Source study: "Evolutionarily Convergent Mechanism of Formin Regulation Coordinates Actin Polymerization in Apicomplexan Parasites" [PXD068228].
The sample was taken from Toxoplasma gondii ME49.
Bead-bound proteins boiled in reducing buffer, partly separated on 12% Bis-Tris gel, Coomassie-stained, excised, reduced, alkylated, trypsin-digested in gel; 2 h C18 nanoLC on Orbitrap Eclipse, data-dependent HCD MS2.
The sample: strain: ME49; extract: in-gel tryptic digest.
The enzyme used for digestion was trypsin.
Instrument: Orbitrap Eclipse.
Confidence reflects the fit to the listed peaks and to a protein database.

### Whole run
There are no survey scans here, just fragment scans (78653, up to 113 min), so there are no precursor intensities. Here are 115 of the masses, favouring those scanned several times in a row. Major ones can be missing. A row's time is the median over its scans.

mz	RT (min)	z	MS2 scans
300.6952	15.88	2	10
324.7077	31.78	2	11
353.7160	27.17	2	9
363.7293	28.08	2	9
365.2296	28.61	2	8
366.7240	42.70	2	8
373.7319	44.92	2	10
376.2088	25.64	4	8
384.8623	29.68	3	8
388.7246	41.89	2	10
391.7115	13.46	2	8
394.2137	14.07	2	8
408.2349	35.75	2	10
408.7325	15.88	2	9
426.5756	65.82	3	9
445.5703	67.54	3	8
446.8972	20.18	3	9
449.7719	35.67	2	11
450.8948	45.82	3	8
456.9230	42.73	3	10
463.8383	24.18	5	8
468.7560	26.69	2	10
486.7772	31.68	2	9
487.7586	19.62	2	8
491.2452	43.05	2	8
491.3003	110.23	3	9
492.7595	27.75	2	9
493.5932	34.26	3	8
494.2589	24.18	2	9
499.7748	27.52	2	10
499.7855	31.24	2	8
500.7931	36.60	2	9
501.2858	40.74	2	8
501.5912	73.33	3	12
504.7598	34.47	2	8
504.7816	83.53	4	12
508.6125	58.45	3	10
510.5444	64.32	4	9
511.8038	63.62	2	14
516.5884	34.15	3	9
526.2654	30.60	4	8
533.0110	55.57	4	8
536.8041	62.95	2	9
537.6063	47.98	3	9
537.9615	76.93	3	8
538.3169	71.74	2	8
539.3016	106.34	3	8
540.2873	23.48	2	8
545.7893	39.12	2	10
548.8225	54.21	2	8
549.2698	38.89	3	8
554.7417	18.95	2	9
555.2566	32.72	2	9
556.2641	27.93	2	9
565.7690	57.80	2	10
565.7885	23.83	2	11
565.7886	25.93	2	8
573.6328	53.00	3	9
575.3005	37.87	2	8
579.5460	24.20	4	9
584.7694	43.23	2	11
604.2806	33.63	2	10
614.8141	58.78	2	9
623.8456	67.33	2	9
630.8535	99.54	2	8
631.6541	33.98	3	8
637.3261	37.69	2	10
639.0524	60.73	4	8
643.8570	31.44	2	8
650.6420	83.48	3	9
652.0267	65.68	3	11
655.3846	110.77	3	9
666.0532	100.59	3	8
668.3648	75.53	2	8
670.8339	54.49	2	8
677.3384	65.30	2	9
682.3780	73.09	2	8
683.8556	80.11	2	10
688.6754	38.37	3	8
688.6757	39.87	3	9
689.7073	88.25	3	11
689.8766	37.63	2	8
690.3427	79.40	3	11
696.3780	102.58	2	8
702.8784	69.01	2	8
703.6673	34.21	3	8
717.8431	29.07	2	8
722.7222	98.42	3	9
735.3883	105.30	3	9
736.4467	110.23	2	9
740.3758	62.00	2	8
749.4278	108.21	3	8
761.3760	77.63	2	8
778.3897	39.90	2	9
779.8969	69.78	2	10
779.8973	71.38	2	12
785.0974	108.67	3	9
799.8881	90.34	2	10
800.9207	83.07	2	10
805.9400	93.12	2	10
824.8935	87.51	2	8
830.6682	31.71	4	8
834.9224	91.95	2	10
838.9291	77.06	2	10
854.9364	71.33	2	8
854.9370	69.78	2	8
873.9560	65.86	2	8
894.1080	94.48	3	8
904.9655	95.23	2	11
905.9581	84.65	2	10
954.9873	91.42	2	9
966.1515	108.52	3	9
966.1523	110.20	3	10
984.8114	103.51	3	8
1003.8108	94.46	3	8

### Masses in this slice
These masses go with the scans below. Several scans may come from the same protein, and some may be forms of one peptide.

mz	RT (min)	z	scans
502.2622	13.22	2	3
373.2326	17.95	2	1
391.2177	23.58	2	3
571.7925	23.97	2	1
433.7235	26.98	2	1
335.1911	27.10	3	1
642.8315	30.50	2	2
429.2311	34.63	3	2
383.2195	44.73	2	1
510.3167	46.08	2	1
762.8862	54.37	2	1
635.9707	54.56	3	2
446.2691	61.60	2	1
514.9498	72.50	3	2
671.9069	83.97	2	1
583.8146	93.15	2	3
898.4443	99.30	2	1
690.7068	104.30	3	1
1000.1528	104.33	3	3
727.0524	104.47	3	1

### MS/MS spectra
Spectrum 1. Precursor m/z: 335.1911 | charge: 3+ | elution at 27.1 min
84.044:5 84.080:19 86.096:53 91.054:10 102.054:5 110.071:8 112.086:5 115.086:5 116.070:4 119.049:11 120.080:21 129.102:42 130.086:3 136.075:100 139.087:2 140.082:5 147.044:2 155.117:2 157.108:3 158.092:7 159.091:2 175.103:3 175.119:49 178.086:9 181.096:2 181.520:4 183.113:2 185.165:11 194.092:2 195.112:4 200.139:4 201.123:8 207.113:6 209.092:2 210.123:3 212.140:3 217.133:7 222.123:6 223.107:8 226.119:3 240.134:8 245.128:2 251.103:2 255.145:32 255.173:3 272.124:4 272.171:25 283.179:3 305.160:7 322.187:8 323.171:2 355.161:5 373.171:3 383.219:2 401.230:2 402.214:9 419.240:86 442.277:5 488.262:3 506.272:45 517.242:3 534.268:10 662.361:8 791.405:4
Shortlist:
  LVEKDPFR	0.99
Protein: Histone lysine methyltransferase, SET, putative (TGME49_292170, S8F0I2)
Peak assignments:
Imm-E-H2O: 84.044
Imm-K-NH3: 84.080
Imm-L/I: 86.096
Imm-E: 102.054
Imm-R-NH3: 112.086
Imm-F: 120.080
y1-H2O: 157.108
y1-NH3: 158.092
y1: 175.119
a2: 185.165
y3 2+: 210.123
y2-NH3: 305.160
y2: 322.187
y5-NH3 2+: 323.171
int. EKD-H2O: 355.161
int. EKD: 373.171
y3-H2O: 401.230
y3-NH3: 402.214
y3: 419.240
y4-NH3: 517.242
y4: 534.268
y5: 662.361
y6: 791.405

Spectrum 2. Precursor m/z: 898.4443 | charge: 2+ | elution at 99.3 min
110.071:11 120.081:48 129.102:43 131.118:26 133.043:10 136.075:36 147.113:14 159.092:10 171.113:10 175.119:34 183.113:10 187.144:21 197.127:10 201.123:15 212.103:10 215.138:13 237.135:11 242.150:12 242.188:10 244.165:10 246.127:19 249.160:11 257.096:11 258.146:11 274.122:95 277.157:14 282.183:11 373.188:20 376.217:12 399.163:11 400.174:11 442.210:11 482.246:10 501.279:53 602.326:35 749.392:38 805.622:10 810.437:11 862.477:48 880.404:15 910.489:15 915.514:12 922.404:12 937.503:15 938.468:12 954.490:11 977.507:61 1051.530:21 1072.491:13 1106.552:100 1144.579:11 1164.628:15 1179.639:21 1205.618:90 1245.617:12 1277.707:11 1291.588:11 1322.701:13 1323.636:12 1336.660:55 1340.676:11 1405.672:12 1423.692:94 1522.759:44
Shortlist:
  LC[Carbamidomethyl]VSMVEDLFTPSAAR	0.99
Protein: Histone lysine methyltransferase, SET, putative (TGME49_292170, S8F0I2)
Peak assignments:
Imm-F: 120.081
Imm-C(cam): 133.043
y1: 175.119
a2: 246.127
b2: 274.122
b3: 373.188
b4-H2O: 442.210
y5: 501.279
y6: 602.326
y7: 749.392
y8: 862.477
y9: 977.507
y10: 1106.552
y11: 1205.618
y12: 1336.660
y13-H2O: 1405.672
y13: 1423.692
y14: 1522.759

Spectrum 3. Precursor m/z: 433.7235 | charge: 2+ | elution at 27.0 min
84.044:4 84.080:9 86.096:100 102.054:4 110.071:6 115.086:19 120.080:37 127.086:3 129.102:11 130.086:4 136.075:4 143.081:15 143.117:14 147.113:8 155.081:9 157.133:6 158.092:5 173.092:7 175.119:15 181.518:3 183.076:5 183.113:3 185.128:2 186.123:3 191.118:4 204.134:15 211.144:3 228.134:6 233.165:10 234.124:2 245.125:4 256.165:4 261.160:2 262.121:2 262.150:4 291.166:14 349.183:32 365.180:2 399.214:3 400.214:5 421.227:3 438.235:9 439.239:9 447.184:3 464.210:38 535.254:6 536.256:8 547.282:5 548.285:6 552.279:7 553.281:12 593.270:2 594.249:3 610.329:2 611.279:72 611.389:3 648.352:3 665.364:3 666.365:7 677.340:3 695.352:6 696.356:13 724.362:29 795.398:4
Shortlist:
  AALFDSSR	0.99
Protein: Histone lysine methyltransferase, SET, putative (TGME49_292170, S8F0I2)
Peak assignments:
Imm-L/I: 86.096
a2: 115.086
Imm-F: 120.080
b2: 143.081
int. AL-CO: 157.133
y1-NH3: 158.092
y1: 175.119
int. AL: 185.128
int. LF-CO: 233.165
y2-NH3: 245.125
b3: 256.165
int. LF: 261.160
y2: 262.150
y3: 349.183
y4-NH3: 447.184
y4: 464.210
y5-H2O: 593.270
y5-NH3: 594.249
y5: 611.279
y6: 724.362
y7: 795.398
Likely also present: EALNFSGK (2+), giving y1 147.113, y2 204.134, y3 291.166, y4 438.235, y5 552.279, y6 665.364

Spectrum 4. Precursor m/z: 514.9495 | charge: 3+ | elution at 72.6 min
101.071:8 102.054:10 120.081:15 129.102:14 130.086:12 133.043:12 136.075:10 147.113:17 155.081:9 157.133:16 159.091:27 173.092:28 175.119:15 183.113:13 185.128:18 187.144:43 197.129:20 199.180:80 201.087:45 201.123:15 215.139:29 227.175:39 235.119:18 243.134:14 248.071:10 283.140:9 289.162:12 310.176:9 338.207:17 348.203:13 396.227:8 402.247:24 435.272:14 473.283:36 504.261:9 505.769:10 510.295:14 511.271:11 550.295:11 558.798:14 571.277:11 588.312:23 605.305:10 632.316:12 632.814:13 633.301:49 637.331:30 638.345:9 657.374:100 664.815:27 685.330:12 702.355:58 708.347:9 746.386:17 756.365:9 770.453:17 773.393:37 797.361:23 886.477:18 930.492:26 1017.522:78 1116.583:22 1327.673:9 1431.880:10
Shortlist:
  LLAEVSC[Carbamidomethyl]IPHLYK	0.99
Protein: Histone lysine methyltransferase, SET, putative (TGME49_292170, S8F0I2)
Peak assignments:
Imm-E: 102.054
y1-H2O: 129.102
y1-NH3: 130.086
Imm-C(cam): 133.043
Imm-Y: 136.075
y1: 147.113
a2: 199.180
b2: 227.175
y2: 310.176
int. IPH: 348.203
y9 2+: 558.798
y5: 657.374
y6: 770.453
b7: 773.393
b8: 886.477
y7: 930.492
y8: 1017.522
y9: 1116.583

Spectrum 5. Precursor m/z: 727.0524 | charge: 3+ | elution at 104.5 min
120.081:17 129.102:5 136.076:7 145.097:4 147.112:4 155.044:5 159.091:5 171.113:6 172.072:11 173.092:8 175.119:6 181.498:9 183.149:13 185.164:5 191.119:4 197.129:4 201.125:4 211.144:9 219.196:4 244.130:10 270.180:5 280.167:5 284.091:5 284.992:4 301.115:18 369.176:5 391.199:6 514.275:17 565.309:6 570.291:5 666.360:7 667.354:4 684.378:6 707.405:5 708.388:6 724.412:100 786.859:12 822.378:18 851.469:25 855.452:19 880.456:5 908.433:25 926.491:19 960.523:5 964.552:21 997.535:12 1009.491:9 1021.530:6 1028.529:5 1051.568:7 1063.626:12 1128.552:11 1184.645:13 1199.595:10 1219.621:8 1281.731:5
Shortlist:
  GNELGVTPLVAMAAMPLPQGGR	0.99
Protein: Histone lysine methyltransferase, SET, putative (TGME49_292170, S8F0I2)
Peak assignments:
b2-NH3: 155.044
int. LG: 171.113
b2: 172.072
y1: 175.119
int. PL-CO: 183.149
int. VT: 201.125
int. PL: 211.144
int. LGV: 270.180
b3-NH3: 284.091
b3: 301.115
y5: 514.275
b6: 570.291
y7: 724.412
y8: 855.452
y9: 926.491
y10: 997.535
b11: 1051.568
y11: 1128.552
y12: 1199.595
Likely also present: TAAFVLPMLTYVK (2+), giving y1 147.112, b2 173.092, b3 244.130, b4 391.199, y7 851.469, y8 964.552, y9 1063.626, y11 1281.731

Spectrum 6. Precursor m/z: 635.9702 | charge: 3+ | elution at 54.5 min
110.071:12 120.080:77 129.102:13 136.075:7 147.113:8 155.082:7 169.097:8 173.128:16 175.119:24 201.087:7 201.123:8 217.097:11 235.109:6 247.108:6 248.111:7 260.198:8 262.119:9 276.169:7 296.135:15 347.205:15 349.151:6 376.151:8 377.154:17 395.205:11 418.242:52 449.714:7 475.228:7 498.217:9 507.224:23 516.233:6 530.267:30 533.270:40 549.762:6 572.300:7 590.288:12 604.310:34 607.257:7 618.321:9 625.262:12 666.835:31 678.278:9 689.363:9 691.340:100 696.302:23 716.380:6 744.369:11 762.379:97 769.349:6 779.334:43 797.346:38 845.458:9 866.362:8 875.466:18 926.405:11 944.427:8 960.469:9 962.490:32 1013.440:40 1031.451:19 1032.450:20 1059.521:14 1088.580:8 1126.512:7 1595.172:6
Shortlist:
  ASHVDDATFSLASADAATR	0.99
Protein: Histone lysine methyltransferase, SET, putative (TGME49_292170, S8F0I2)
Peak assignments:
Imm-H: 110.071
Imm-F: 120.080
int. SL-CO: 173.128
y1: 175.119
int. SL: 201.123
int. FS-H2O: 217.097
int. FS: 235.109
y2: 276.169
b3: 296.135
y3: 347.205
b4: 395.205
y4: 418.242
b10-H2O 2+: 507.224
b10 2+: 516.233
y5: 533.270
y6: 604.310
b6-H2O: 607.257
b6: 625.262
b7-H2O: 678.278
y7: 691.340
b7: 696.302
y8-H2O: 744.369
y8: 762.379
a8: 769.349
b8-H2O: 779.334
b8: 797.346
y9: 875.466
b9-H2O: 926.405
b9: 944.427
y10: 962.490
b10-H2O: 1013.440
b10: 1031.451
b10 13C: 1032.450
b11-H2O: 1126.512

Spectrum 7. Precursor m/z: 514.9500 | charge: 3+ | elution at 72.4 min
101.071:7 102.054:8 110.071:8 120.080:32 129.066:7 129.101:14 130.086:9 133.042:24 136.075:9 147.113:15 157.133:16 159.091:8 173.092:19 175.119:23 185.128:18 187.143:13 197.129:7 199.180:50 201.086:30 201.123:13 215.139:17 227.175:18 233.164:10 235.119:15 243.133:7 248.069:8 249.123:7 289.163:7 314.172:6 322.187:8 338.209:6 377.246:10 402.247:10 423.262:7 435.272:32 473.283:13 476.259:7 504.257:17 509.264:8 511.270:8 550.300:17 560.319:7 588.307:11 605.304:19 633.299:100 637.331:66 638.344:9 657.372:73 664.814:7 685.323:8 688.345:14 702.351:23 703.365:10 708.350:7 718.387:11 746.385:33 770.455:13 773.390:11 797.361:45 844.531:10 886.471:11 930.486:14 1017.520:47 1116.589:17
Same precursor as scan 4 and at about the same time. Shared peaks include scan 4's b7, b8, y1, y5, y6, y7, y8 and y9.
Shortlist:
  LLAEVSC[Carbamidomethyl]IPHLYK	0.99
Protein: Histone lysine methyltransferase, SET, putative (TGME49_292170, S8F0I2)
Peak assignments:
Imm-E: 102.054
Imm-H: 110.071
y1-H2O: 129.101
y1-NH3: 130.086
Imm-C(cam): 133.042
Imm-Y: 136.075
y1: 147.113
a2: 199.180
b2: 227.175
int. LAE: 314.172
y3: 423.262
y8 2+: 509.264
int. PHLY: 511.270
y4: 560.319
y5: 657.372
y6: 770.455
b7: 773.390
b8: 886.471
y7: 930.486
y8: 1017.520
y9: 1116.589

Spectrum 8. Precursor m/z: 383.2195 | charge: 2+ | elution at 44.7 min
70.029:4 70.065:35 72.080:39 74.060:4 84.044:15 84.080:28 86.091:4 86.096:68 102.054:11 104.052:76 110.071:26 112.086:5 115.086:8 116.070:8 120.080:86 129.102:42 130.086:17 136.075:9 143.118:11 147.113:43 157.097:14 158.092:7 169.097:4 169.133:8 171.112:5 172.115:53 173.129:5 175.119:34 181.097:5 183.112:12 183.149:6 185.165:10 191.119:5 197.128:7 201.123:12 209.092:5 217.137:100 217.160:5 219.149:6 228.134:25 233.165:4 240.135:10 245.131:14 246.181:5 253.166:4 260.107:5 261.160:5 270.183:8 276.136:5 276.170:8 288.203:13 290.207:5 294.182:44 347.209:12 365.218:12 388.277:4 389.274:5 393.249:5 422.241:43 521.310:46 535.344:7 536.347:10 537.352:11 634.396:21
Shortlist:
  MLVGAFK	0.99
Protein: Histone lysine methyltransferase, SET, putative (TGME49_292170, S8F0I2)
Peak assignments:
Imm-V: 72.080
Imm-K-NH3: 84.080
Imm-L/I: 86.096
Imm-M: 104.052
Imm-F: 120.080
y1-H2O: 129.102
y1-NH3: 130.086
y1: 147.113
int. VG: 157.097
a2: 217.137
int. VGA: 228.134
b2: 245.131
y5 2+: 261.160
int. LVG: 270.183
int. GAF: 276.136
y2-H2O: 276.170
y2: 294.182
y3-H2O: 347.209
y3: 365.218
y4: 422.241
y5: 521.310
y6: 634.396

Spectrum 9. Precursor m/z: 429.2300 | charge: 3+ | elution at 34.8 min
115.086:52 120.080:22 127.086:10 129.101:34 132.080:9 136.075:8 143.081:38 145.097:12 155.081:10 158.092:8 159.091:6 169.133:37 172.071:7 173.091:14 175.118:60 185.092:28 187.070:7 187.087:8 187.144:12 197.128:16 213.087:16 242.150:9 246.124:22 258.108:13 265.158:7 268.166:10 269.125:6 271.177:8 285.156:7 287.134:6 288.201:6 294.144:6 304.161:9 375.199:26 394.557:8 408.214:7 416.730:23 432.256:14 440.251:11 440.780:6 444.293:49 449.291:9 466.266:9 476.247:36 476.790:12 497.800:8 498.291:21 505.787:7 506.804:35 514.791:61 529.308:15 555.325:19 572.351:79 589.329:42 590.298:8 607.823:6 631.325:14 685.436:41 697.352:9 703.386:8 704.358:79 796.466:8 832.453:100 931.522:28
Shortlist:
  AADPVKDLTAER	0.99
Protein: Histone lysine methyltransferase, SET, putative (TGME49_292170, S8F0I2)
Peak assignments:
a2: 115.086
b2: 143.081
int. TA-CO: 145.097
int. TA-H2O: 155.081
y1-NH3: 158.092
int. PV-CO: 169.133
int. TA: 173.091
y1: 175.118
int. DP-CO: 185.092
int. AD: 187.070
int. PV: 197.128
int. DP: 213.087
b3: 258.108
y2-NH3: 287.134
y2: 304.161
y3: 375.199
y7-NH3 2+: 408.214
y7 2+: 416.730
int. DPVK: 440.251
y8 2+: 466.266
y4: 476.247
y9-H2O 2+: 505.787
y9 2+: 514.791
y5: 589.329
y11 2+: 607.823
b7: 697.352
y6: 704.358
y7: 832.453
y8: 931.522

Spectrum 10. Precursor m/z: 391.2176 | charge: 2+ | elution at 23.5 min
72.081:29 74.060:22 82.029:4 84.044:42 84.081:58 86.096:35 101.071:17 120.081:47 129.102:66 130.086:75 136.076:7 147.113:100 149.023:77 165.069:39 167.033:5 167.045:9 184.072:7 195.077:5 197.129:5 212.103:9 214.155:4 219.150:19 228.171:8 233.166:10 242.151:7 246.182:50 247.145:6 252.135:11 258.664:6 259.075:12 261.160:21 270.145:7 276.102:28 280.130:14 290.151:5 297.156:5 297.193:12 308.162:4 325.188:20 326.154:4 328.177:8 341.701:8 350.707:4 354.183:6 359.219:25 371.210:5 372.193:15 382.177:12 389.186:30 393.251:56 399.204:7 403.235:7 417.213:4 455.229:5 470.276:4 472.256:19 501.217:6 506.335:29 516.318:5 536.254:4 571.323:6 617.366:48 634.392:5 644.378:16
Compared with scan 8, this peptide measures about 16.00 Da heavier. Shared peaks include that scan's y1, y5 2+ and y6.
Shortlist:
  M[Oxidation]LVGAFK	0.98
Protein: Histone lysine methyltransferase, SET, putative (TGME49_292170, S8F0I2)
Peak assignments:
Imm-V: 72.081
Imm-K-NH3: 84.081
Imm-L/I: 86.096
Imm-F: 120.081
y1-H2O: 129.102
y1-NH3: 130.086
y1: 147.113
b2-CH4SO: 197.129
y5 2+: 261.160
prec-CH4SO 2+: 359.219
b4-H2O: 399.204
b4: 417.213
b6-CH4SO: 571.323
y6-NH3: 617.366
y6: 634.392

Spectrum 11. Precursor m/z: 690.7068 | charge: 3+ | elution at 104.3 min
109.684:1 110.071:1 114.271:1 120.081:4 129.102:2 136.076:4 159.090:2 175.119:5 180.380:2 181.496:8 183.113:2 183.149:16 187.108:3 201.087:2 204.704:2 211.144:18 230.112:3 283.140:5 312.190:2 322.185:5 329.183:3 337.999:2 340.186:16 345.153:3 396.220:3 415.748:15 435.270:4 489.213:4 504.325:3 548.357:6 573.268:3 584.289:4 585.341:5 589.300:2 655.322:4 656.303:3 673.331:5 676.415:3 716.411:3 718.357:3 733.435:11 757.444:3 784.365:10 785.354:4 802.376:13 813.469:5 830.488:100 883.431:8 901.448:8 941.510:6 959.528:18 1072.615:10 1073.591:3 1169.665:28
Shortlist:
  QTVC[Carbamidomethyl]IAEVPLEPGQLIFR	0.99
Protein: Histone lysine methyltransferase, SET, putative (TGME49_292170, S8F0I2)
Peak assignments:
Imm-F: 120.081
y1: 175.119
int. PL-CO: 183.149
int. AE: 201.087
int. PL: 211.144
b2: 230.112
int. PGQ: 283.140
y2: 322.185
b3: 329.183
int. PLE: 340.186
y7 2+: 415.748
y3: 435.270
b4: 489.213
y4: 548.357
b5-H2O: 584.289
y10 2+: 585.341
b6-H2O: 655.322
b6-NH3: 656.303
b6: 673.331
y5: 676.415
y6-NH3: 716.411
y6: 733.435
b7-H2O: 784.365
b7-NH3: 785.354
b7: 802.376
y7-NH3: 813.469
y7: 830.488
b8-H2O: 883.431
b8: 901.448
y8-H2O: 941.510
y8: 959.528
y9: 1072.615
y10: 1169.665

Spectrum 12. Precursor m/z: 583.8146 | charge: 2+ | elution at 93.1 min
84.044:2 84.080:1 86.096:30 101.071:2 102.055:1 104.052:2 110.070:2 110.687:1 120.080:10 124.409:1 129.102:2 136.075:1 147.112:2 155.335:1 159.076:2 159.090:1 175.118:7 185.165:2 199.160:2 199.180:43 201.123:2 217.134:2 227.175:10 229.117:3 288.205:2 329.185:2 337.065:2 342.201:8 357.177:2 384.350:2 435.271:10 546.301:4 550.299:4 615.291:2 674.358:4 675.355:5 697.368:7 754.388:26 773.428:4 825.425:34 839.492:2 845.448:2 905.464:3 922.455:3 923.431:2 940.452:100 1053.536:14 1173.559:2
Shortlist:
  LLDAGFDFLR	0.99
Protein: Histone lysine methyltransferase, SET, putative (TGME49_292170, S8F0I2)
Peak assignments:
Imm-L/I: 86.096
Imm-F: 120.080
y1: 175.118
a2: 199.180
int. LD-CO: 201.123
b2: 227.175
int. LD: 229.117
y2: 288.205
b3: 342.201
int. LDAG: 357.177
y3: 435.271
y4: 550.299
y5: 697.368
y6: 754.388
y7: 825.425
y8-NH3: 923.431
y8: 940.452
y9: 1053.536

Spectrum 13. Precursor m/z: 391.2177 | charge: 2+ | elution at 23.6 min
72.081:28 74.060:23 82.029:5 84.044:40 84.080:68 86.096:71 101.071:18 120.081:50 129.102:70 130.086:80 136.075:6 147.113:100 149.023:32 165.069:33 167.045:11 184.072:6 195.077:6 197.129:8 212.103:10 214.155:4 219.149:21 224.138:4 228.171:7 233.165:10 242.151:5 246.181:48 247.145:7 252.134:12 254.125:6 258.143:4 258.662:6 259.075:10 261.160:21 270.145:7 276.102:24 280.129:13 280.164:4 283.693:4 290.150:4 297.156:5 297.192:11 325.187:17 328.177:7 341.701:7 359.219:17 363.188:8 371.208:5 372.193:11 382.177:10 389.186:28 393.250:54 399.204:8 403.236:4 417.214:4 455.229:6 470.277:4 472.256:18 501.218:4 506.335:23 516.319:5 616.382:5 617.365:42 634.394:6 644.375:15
The same precursor as scan 10 and at about the same time. The peaks in common include that scan's b4, y1, y5 2+ and y6.
Shortlist:
  M[Oxidation]LVGAFK	0.95
Protein: Histone lysine methyltransferase, SET, putative (TGME49_292170, S8F0I2)
Peak assignments:
Imm-V: 72.081
Imm-K-NH3: 84.080
Imm-L/I: 86.096
Imm-F: 120.081
y1-H2O: 129.102
y1-NH3: 130.086
y1: 147.113
b2-CH4SO: 197.129
y5 2+: 261.160
prec-CH4SO 2+: 359.219
b4-H2O: 399.204
b4: 417.214
y6-NH3: 617.365
y6: 634.394

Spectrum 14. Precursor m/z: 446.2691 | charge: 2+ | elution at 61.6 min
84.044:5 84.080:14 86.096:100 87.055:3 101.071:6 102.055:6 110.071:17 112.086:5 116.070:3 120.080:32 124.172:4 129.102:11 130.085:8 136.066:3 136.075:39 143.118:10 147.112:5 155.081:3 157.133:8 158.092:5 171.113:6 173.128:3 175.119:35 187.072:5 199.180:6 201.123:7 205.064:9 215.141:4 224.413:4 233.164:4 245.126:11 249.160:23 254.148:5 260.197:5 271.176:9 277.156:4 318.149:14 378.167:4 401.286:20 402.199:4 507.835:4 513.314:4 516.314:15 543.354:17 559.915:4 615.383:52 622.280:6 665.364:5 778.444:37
Shortlist:
  IYVDIIR	0.99
Protein: Histone lysine methyltransferase, SET, putative (TGME49_292170, S8F0I2)
Peak assignments:
Imm-L/I: 86.096
Imm-R-NH3: 112.086
Imm-Y: 136.075
y1-NH3: 158.092
y1: 175.119
a2: 249.160
y2-NH3: 271.176
b2: 277.156
int. YVD: 378.167
y3: 401.286
y4: 516.314
y5: 615.383
y6: 778.444

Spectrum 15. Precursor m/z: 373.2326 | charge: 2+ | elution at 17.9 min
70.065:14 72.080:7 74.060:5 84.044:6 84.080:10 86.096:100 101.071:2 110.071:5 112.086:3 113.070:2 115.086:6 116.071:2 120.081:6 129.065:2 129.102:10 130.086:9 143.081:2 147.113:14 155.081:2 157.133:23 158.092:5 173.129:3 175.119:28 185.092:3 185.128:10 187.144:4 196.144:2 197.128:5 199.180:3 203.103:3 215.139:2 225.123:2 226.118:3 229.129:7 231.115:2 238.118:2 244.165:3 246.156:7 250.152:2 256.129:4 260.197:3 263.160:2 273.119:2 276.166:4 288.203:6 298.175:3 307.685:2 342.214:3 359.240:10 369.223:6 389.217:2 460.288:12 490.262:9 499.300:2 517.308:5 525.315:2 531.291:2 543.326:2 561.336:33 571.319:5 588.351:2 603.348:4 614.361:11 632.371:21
Shortlist:
  LATTIAR	0.99
Protein: Histone lysine methyltransferase, SET, putative (TGME49_292170, S8F0I2)
Peak assignments:
Imm-T: 74.060
Imm-L/I: 86.096
Imm-R-NH3: 112.086
a2: 157.133
y1-NH3: 158.092
y1: 175.119
int. TT-H2O: 185.092
b2: 185.128
int. TI-CO: 187.144
int. TI-H2O: 197.128
int. TT: 203.103
int. TI: 215.139
y2-NH3: 229.129
y2: 246.156
y6-H2O 2+: 307.685
y3-NH3: 342.214
y3: 359.240
y4: 460.288
y5-H2O: 543.326
y5: 561.336
y6-H2O: 614.361
y6: 632.371

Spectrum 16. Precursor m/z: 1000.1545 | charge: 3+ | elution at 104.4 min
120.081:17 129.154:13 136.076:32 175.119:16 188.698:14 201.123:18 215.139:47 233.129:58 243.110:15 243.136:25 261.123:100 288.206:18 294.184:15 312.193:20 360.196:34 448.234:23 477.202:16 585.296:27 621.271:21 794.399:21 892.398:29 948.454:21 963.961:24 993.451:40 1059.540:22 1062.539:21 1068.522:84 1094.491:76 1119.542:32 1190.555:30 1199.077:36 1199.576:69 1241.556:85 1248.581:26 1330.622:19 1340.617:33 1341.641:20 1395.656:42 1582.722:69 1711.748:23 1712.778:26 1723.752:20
Shortlist:
  ELPYVC[Carbamidomethyl]TPLTLEGGQVFTTC[Carbamidomethyl]FHC[Carbamidomethyl]LR	0.90
Protein: Histone lysine methyltransferase, SET, putative (TGME49_292170, S8F0I2)
Peak assignments:
Imm-F: 120.081
Imm-Y: 136.076
y1: 175.119
a2: 215.139
int. PY-CO: 233.129
int. GGQ: 243.110
b2: 243.136
int. PY: 261.123
y2: 288.206
a3: 312.193
y3: 448.234
y4: 585.296
y9 2+: 621.271
y6: 892.398
y7: 993.451
y18 2+: 1068.522
y8: 1094.491
y20-NH3 2+: 1190.555
y20 2+: 1199.077
y20 2+ 13C: 1199.576
y9: 1241.556
y21 2+: 1248.581
y10: 1340.617
y13: 1582.722
y14: 1711.748

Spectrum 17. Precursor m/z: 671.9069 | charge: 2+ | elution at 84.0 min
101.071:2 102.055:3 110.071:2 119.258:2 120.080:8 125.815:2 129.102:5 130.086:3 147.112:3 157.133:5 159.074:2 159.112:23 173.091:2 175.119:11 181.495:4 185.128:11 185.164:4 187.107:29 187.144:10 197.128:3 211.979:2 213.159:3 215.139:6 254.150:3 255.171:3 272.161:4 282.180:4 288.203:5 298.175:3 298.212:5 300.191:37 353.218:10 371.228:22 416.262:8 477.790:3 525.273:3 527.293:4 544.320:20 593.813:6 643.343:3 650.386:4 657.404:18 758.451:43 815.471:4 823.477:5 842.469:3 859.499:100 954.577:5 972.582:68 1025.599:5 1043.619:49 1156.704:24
Shortlist:
  SVLALTTLQQLR	0.99
Protein: Histone lysine methyltransferase, SET, putative (TGME49_292170, S8F0I2)
Peak assignments:
Imm-Q: 101.071
int. LA-CO: 157.133
a2: 159.112
y1: 175.119
int. LA: 185.128
int. VL-CO: 185.164
b2: 187.107
int. LT-CO: 187.144
int. LT-H2O: 197.128
int. VL: 213.159
int. LT: 215.139
b3-H2O: 282.180
y2: 288.203
int. LAL: 298.212
b3: 300.191
b4-H2O: 353.218
b4: 371.228
y3: 416.262
y8-H2O 2+: 477.790
y4-NH3: 527.293
y4: 544.320
y5: 657.404
y6: 758.451
y7-NH3: 842.469
y7: 859.499
y8-H2O: 954.577
y8: 972.582
y9-H2O: 1025.599
y9: 1043.619
y10: 1156.704

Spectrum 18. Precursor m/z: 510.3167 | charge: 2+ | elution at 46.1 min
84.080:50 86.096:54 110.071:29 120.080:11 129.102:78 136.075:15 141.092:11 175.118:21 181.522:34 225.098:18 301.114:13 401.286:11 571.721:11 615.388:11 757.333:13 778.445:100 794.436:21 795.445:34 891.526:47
Relative to scan 14, the neutral mass is about 128.10 Da heavier. The peaks in common include scan 14's y1, y3, y5 and y6.
Shortlist:
  KIYVDIIR	0.99
Protein: Histone lysine methyltransferase, SET, putative (TGME49_292170, S8F0I2)
Peak assignments:
Imm-K-NH3: 84.080
Imm-L/I: 86.096
Imm-Y: 136.075
y1: 175.118
y3: 401.286
y5: 615.388
y6: 778.445
y7: 891.526

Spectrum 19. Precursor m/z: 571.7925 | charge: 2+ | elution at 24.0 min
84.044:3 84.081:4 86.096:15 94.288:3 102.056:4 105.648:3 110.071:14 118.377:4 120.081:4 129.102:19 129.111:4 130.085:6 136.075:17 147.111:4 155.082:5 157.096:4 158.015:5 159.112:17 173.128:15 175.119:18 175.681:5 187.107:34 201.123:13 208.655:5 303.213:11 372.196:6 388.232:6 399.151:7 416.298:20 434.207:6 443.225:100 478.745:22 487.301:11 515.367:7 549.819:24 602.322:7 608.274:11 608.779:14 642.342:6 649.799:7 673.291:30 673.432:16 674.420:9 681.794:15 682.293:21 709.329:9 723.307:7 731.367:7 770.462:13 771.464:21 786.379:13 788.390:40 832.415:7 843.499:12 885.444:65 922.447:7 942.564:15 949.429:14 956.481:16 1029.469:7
Shortlist:
  SVAPGEDVAAAR	0.99
Protein: Histone lysine methyltransferase, SET, putative (TGME49_292170, S8F0I2)
Peak assignments:
Imm-E-H2O: 84.044
Imm-E: 102.056
int. PG: 155.082
a2: 159.112
y1: 175.119
b2: 187.107
y4: 388.232
int. PGED: 399.151
y9 2+: 443.225
y10 2+: 478.745
y5: 487.301
y6: 602.322
y7: 731.367
y8: 788.390
y9: 885.444
y10: 956.481

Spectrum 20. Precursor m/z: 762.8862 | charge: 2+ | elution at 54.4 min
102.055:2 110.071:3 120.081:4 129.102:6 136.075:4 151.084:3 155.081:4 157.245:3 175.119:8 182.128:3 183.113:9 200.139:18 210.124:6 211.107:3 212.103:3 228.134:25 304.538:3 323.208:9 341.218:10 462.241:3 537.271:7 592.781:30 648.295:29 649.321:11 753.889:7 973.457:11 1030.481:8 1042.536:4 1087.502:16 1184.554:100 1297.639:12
Shortlist:
  QVLPGGPLDGTGEER	0.99
Protein: Histone lysine methyltransferase, SET, putative (TGME49_292170, S8F0I2)
Peak assignments:
Imm-E: 102.055
int. PG: 155.081
y1: 175.119
a2: 200.139
b2-H2O: 210.124
b2-NH3: 211.107
int. PGG: 212.103
b2: 228.134
b3-H2O: 323.208
b3: 341.218
int. PGGPLD: 537.271
y12 2+: 592.781
y6: 648.295
y13 2+: 649.321
y9: 973.457
y10: 1030.481
y11: 1087.502
y12: 1184.554
y13: 1297.639

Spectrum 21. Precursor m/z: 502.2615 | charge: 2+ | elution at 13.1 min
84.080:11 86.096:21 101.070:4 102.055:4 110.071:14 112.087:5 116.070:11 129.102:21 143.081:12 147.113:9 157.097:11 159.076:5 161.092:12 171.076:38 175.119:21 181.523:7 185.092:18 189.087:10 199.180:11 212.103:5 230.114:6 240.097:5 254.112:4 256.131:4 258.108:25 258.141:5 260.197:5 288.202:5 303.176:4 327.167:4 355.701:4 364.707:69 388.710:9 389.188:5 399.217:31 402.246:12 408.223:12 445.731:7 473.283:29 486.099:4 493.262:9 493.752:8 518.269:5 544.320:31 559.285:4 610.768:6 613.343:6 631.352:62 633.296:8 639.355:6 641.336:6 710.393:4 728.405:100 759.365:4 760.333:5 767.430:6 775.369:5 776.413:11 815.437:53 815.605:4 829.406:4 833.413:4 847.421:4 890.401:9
Shortlist:
  STSPSAAVQR	0.99
Protein: Histone lysine methyltransferase, SET, putative (TGME49_292170, S8F0I2)
Peak assignments:
Imm-Q: 101.070
Imm-R-NH3: 112.087
int. AA: 143.081
int. SP-CO: 157.097
int. SA: 159.076
a2: 161.092
b2-H2O: 171.076
y1: 175.119
int. SP: 185.092
b2: 189.087
int. SAA-H2O: 212.103
int. SAA: 230.114
int. PSA: 256.131
b3-H2O: 258.108
y2: 303.176
int. PSAA: 327.167
y7-H2O 2+: 355.701
y7 2+: 364.707
y8-H2O 2+: 399.217
y3: 402.246
y8 2+: 408.223
y4: 473.283
prec-H2O 2+: 493.262
prec-NH3 2+: 493.752
y5: 544.320
y6-H2O: 613.343
y6: 631.352
y7-H2O: 710.393
y7: 728.405
y8: 815.437
b9: 829.406

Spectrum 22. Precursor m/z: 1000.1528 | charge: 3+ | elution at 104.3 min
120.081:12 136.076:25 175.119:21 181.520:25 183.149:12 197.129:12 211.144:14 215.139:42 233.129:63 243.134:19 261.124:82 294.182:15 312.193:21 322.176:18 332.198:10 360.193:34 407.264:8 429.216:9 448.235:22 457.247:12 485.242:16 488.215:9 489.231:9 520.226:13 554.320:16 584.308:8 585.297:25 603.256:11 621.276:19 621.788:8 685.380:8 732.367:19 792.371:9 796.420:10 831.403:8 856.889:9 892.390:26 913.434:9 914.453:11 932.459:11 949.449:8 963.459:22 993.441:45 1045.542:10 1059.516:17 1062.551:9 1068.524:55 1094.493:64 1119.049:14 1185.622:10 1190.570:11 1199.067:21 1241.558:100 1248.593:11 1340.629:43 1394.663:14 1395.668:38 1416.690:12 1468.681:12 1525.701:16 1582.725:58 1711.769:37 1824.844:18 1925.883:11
Same precursor as scan 16 and at about the same time. Shared peaks include that scan's y9, y9 2+, y10, y13, y14, y18 2+, y20 2+ and y21 2+.
Shortlist:
  ELPYVC[Carbamidomethyl]TPLTLEGGQVFTTC[Carbamidomethyl]FHC[Carbamidomethyl]LR	0.90
Protein: Histone lysine methyltransferase, SET, putative (TGME49_292170, S8F0I2)
Peak assignments:
Imm-F: 120.081
Imm-Y: 136.076
y1: 175.119
int. LP-CO: 183.149
int. LP: 211.144
a2: 215.139
int. PY-CO: 233.129
b2: 243.134
int. PY: 261.124
a3: 312.193
b3-H2O: 322.176
int. PYV: 360.193
y3: 448.235
b4-H2O: 485.242
y7-H2O 2+: 488.215
int. PYVC[Carbamidomethyl]: 520.226
int. PLTLE: 554.320
b5-H2O: 584.308
y4: 585.297
y9 2+: 621.276
y5: 732.367
y6: 892.390
y16 2+: 963.459
y7: 993.441
y18-H2O 2+: 1059.516
y18 2+: 1068.524
y8: 1094.493
y19 2+: 1119.049
y20-NH3 2+: 1190.570
y20 2+: 1199.067
y9: 1241.558
y21 2+: 1248.593
y10: 1340.629
b12: 1416.690
y11: 1468.681
y12: 1525.701
y13: 1582.725
y14: 1711.769
y15: 1824.844
y16: 1925.883

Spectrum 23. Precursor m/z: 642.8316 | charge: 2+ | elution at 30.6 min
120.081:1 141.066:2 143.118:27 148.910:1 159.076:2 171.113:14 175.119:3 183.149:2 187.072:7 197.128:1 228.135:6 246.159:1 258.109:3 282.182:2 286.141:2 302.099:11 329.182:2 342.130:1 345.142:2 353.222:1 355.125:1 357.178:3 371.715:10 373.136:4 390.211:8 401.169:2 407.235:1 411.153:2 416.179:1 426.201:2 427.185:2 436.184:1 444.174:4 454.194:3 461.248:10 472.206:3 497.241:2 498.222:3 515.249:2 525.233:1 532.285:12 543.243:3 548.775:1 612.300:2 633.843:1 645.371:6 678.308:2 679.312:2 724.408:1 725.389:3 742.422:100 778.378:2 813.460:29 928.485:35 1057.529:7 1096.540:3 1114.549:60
Shortlist:
  AVGEDAPLAAGSAR	0.99
Protein: Histone lysine methyltransferase, SET, putative (TGME49_292170, S8F0I2)
Peak assignments:
int. SA-H2O: 141.066
a2: 143.118
int. SA: 159.076
b2: 171.113
y1: 175.119
int. GE: 187.072
b3: 228.135
y2: 246.159
int. APL: 282.182
int. VGE: 286.141
int. GED: 302.099
a4: 329.182
int. APLA: 353.222
b4: 357.178
y8 2+: 371.715
int. GEDA: 373.136
y4: 390.211
int. VGED: 401.169
y9 2+: 407.235
b5-H2O: 454.194
y5: 461.248
b5: 472.206
a6: 515.249
b6-H2O: 525.233
y6: 532.285
b6: 543.243
y12-H2O 2+: 548.775
y7: 645.371
y8-H2O: 724.408
y8-NH3: 725.389
y8: 742.422
y9: 813.460
y10: 928.485
y11: 1057.529
y12-H2O: 1096.540
y12: 1114.549

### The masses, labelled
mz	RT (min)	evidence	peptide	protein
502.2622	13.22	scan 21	STSPSAAVQR	Histone lysine methyltransferase, SET, putative (S8F0I2)
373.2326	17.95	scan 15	LATTIAR	Histone lysine methyltransferase, SET, putative (S8F0I2)
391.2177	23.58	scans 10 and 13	M[Oxidation]LVGAFK	Histone lysine methyltransferase, SET, putative (S8F0I2)
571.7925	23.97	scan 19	SVAPGEDVAAAR	Histone lysine methyltransferase, SET, putative (S8F0I2)
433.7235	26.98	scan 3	AALFDSSR	Histone lysine methyltransferase, SET, putative (S8F0I2)
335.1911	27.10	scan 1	LVEKDPFR	Histone lysine methyltransferase, SET, putative (S8F0I2)
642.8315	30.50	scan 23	AVGEDAPLAAGSAR	Histone lysine methyltransferase, SET, putative (S8F0I2)
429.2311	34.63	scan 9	AADPVKDLTAER	Histone lysine methyltransferase, SET, putative (S8F0I2)
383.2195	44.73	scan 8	MLVGAFK	Histone lysine methyltransferase, SET, putative (S8F0I2)
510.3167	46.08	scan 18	KIYVDIIR	Histone lysine methyltransferase, SET, putative (S8F0I2)
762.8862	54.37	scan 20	QVLPGGPLDGTGEER	Histone lysine methyltransferase, SET, putative (S8F0I2)
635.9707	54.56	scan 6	ASHVDDATFSLASADAATR	Histone lysine methyltransferase, SET, putative (S8F0I2)
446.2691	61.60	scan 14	IYVDIIR	Histone lysine methyltransferase, SET, putative (S8F0I2)
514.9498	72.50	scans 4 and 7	LLAEVSC[Carbamidomethyl]IPHLYK	Histone lysine methyltransferase, SET, putative (S8F0I2)
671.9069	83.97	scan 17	SVLALTTLQQLR	Histone lysine methyltransferase, SET, putative (S8F0I2)
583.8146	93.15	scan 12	LLDAGFDFLR	Histone lysine methyltransferase, SET, putative (S8F0I2)
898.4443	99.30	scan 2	LC[Carbamidomethyl]VSMVEDLFTPSAAR	Histone lysine methyltransferase, SET, putative (S8F0I2)
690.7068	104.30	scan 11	QTVC[Carbamidomethyl]IAEVPLEPGQLIFR	Histone lysine methyltransferase, SET, putative (S8F0I2)
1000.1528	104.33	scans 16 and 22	ELPYVC[Carbamidomethyl]TPLTLEGGQVFTTC[Carbamidomethyl]FHC[Carbamidomethyl]LR	Histone lysine methyltransferase, SET, putative (S8F0I2)
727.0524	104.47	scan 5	GNELGVTPLVAMAAMPLPQGGR	Histone lysine methyltransferase, SET, putative (S8F0I2)

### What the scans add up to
- Scans 1, 2, 3, 4, 5, 6, 7, 8, 9, 10, 11, 12, 13, 14, 15, 16, 17, 18, 19, 20, 21, 22 and 23: 19 peptides of Histone lysine methyltransferase, SET, putative (TGME49_292170, S8F0I2). These scans cover residues 5-30, 46-60, 85-108, 115-128, 239-259, 323-365, 513-522, 572-587, 741-748, 856-867, 913-927 and 970-1001 of its 1599 residues.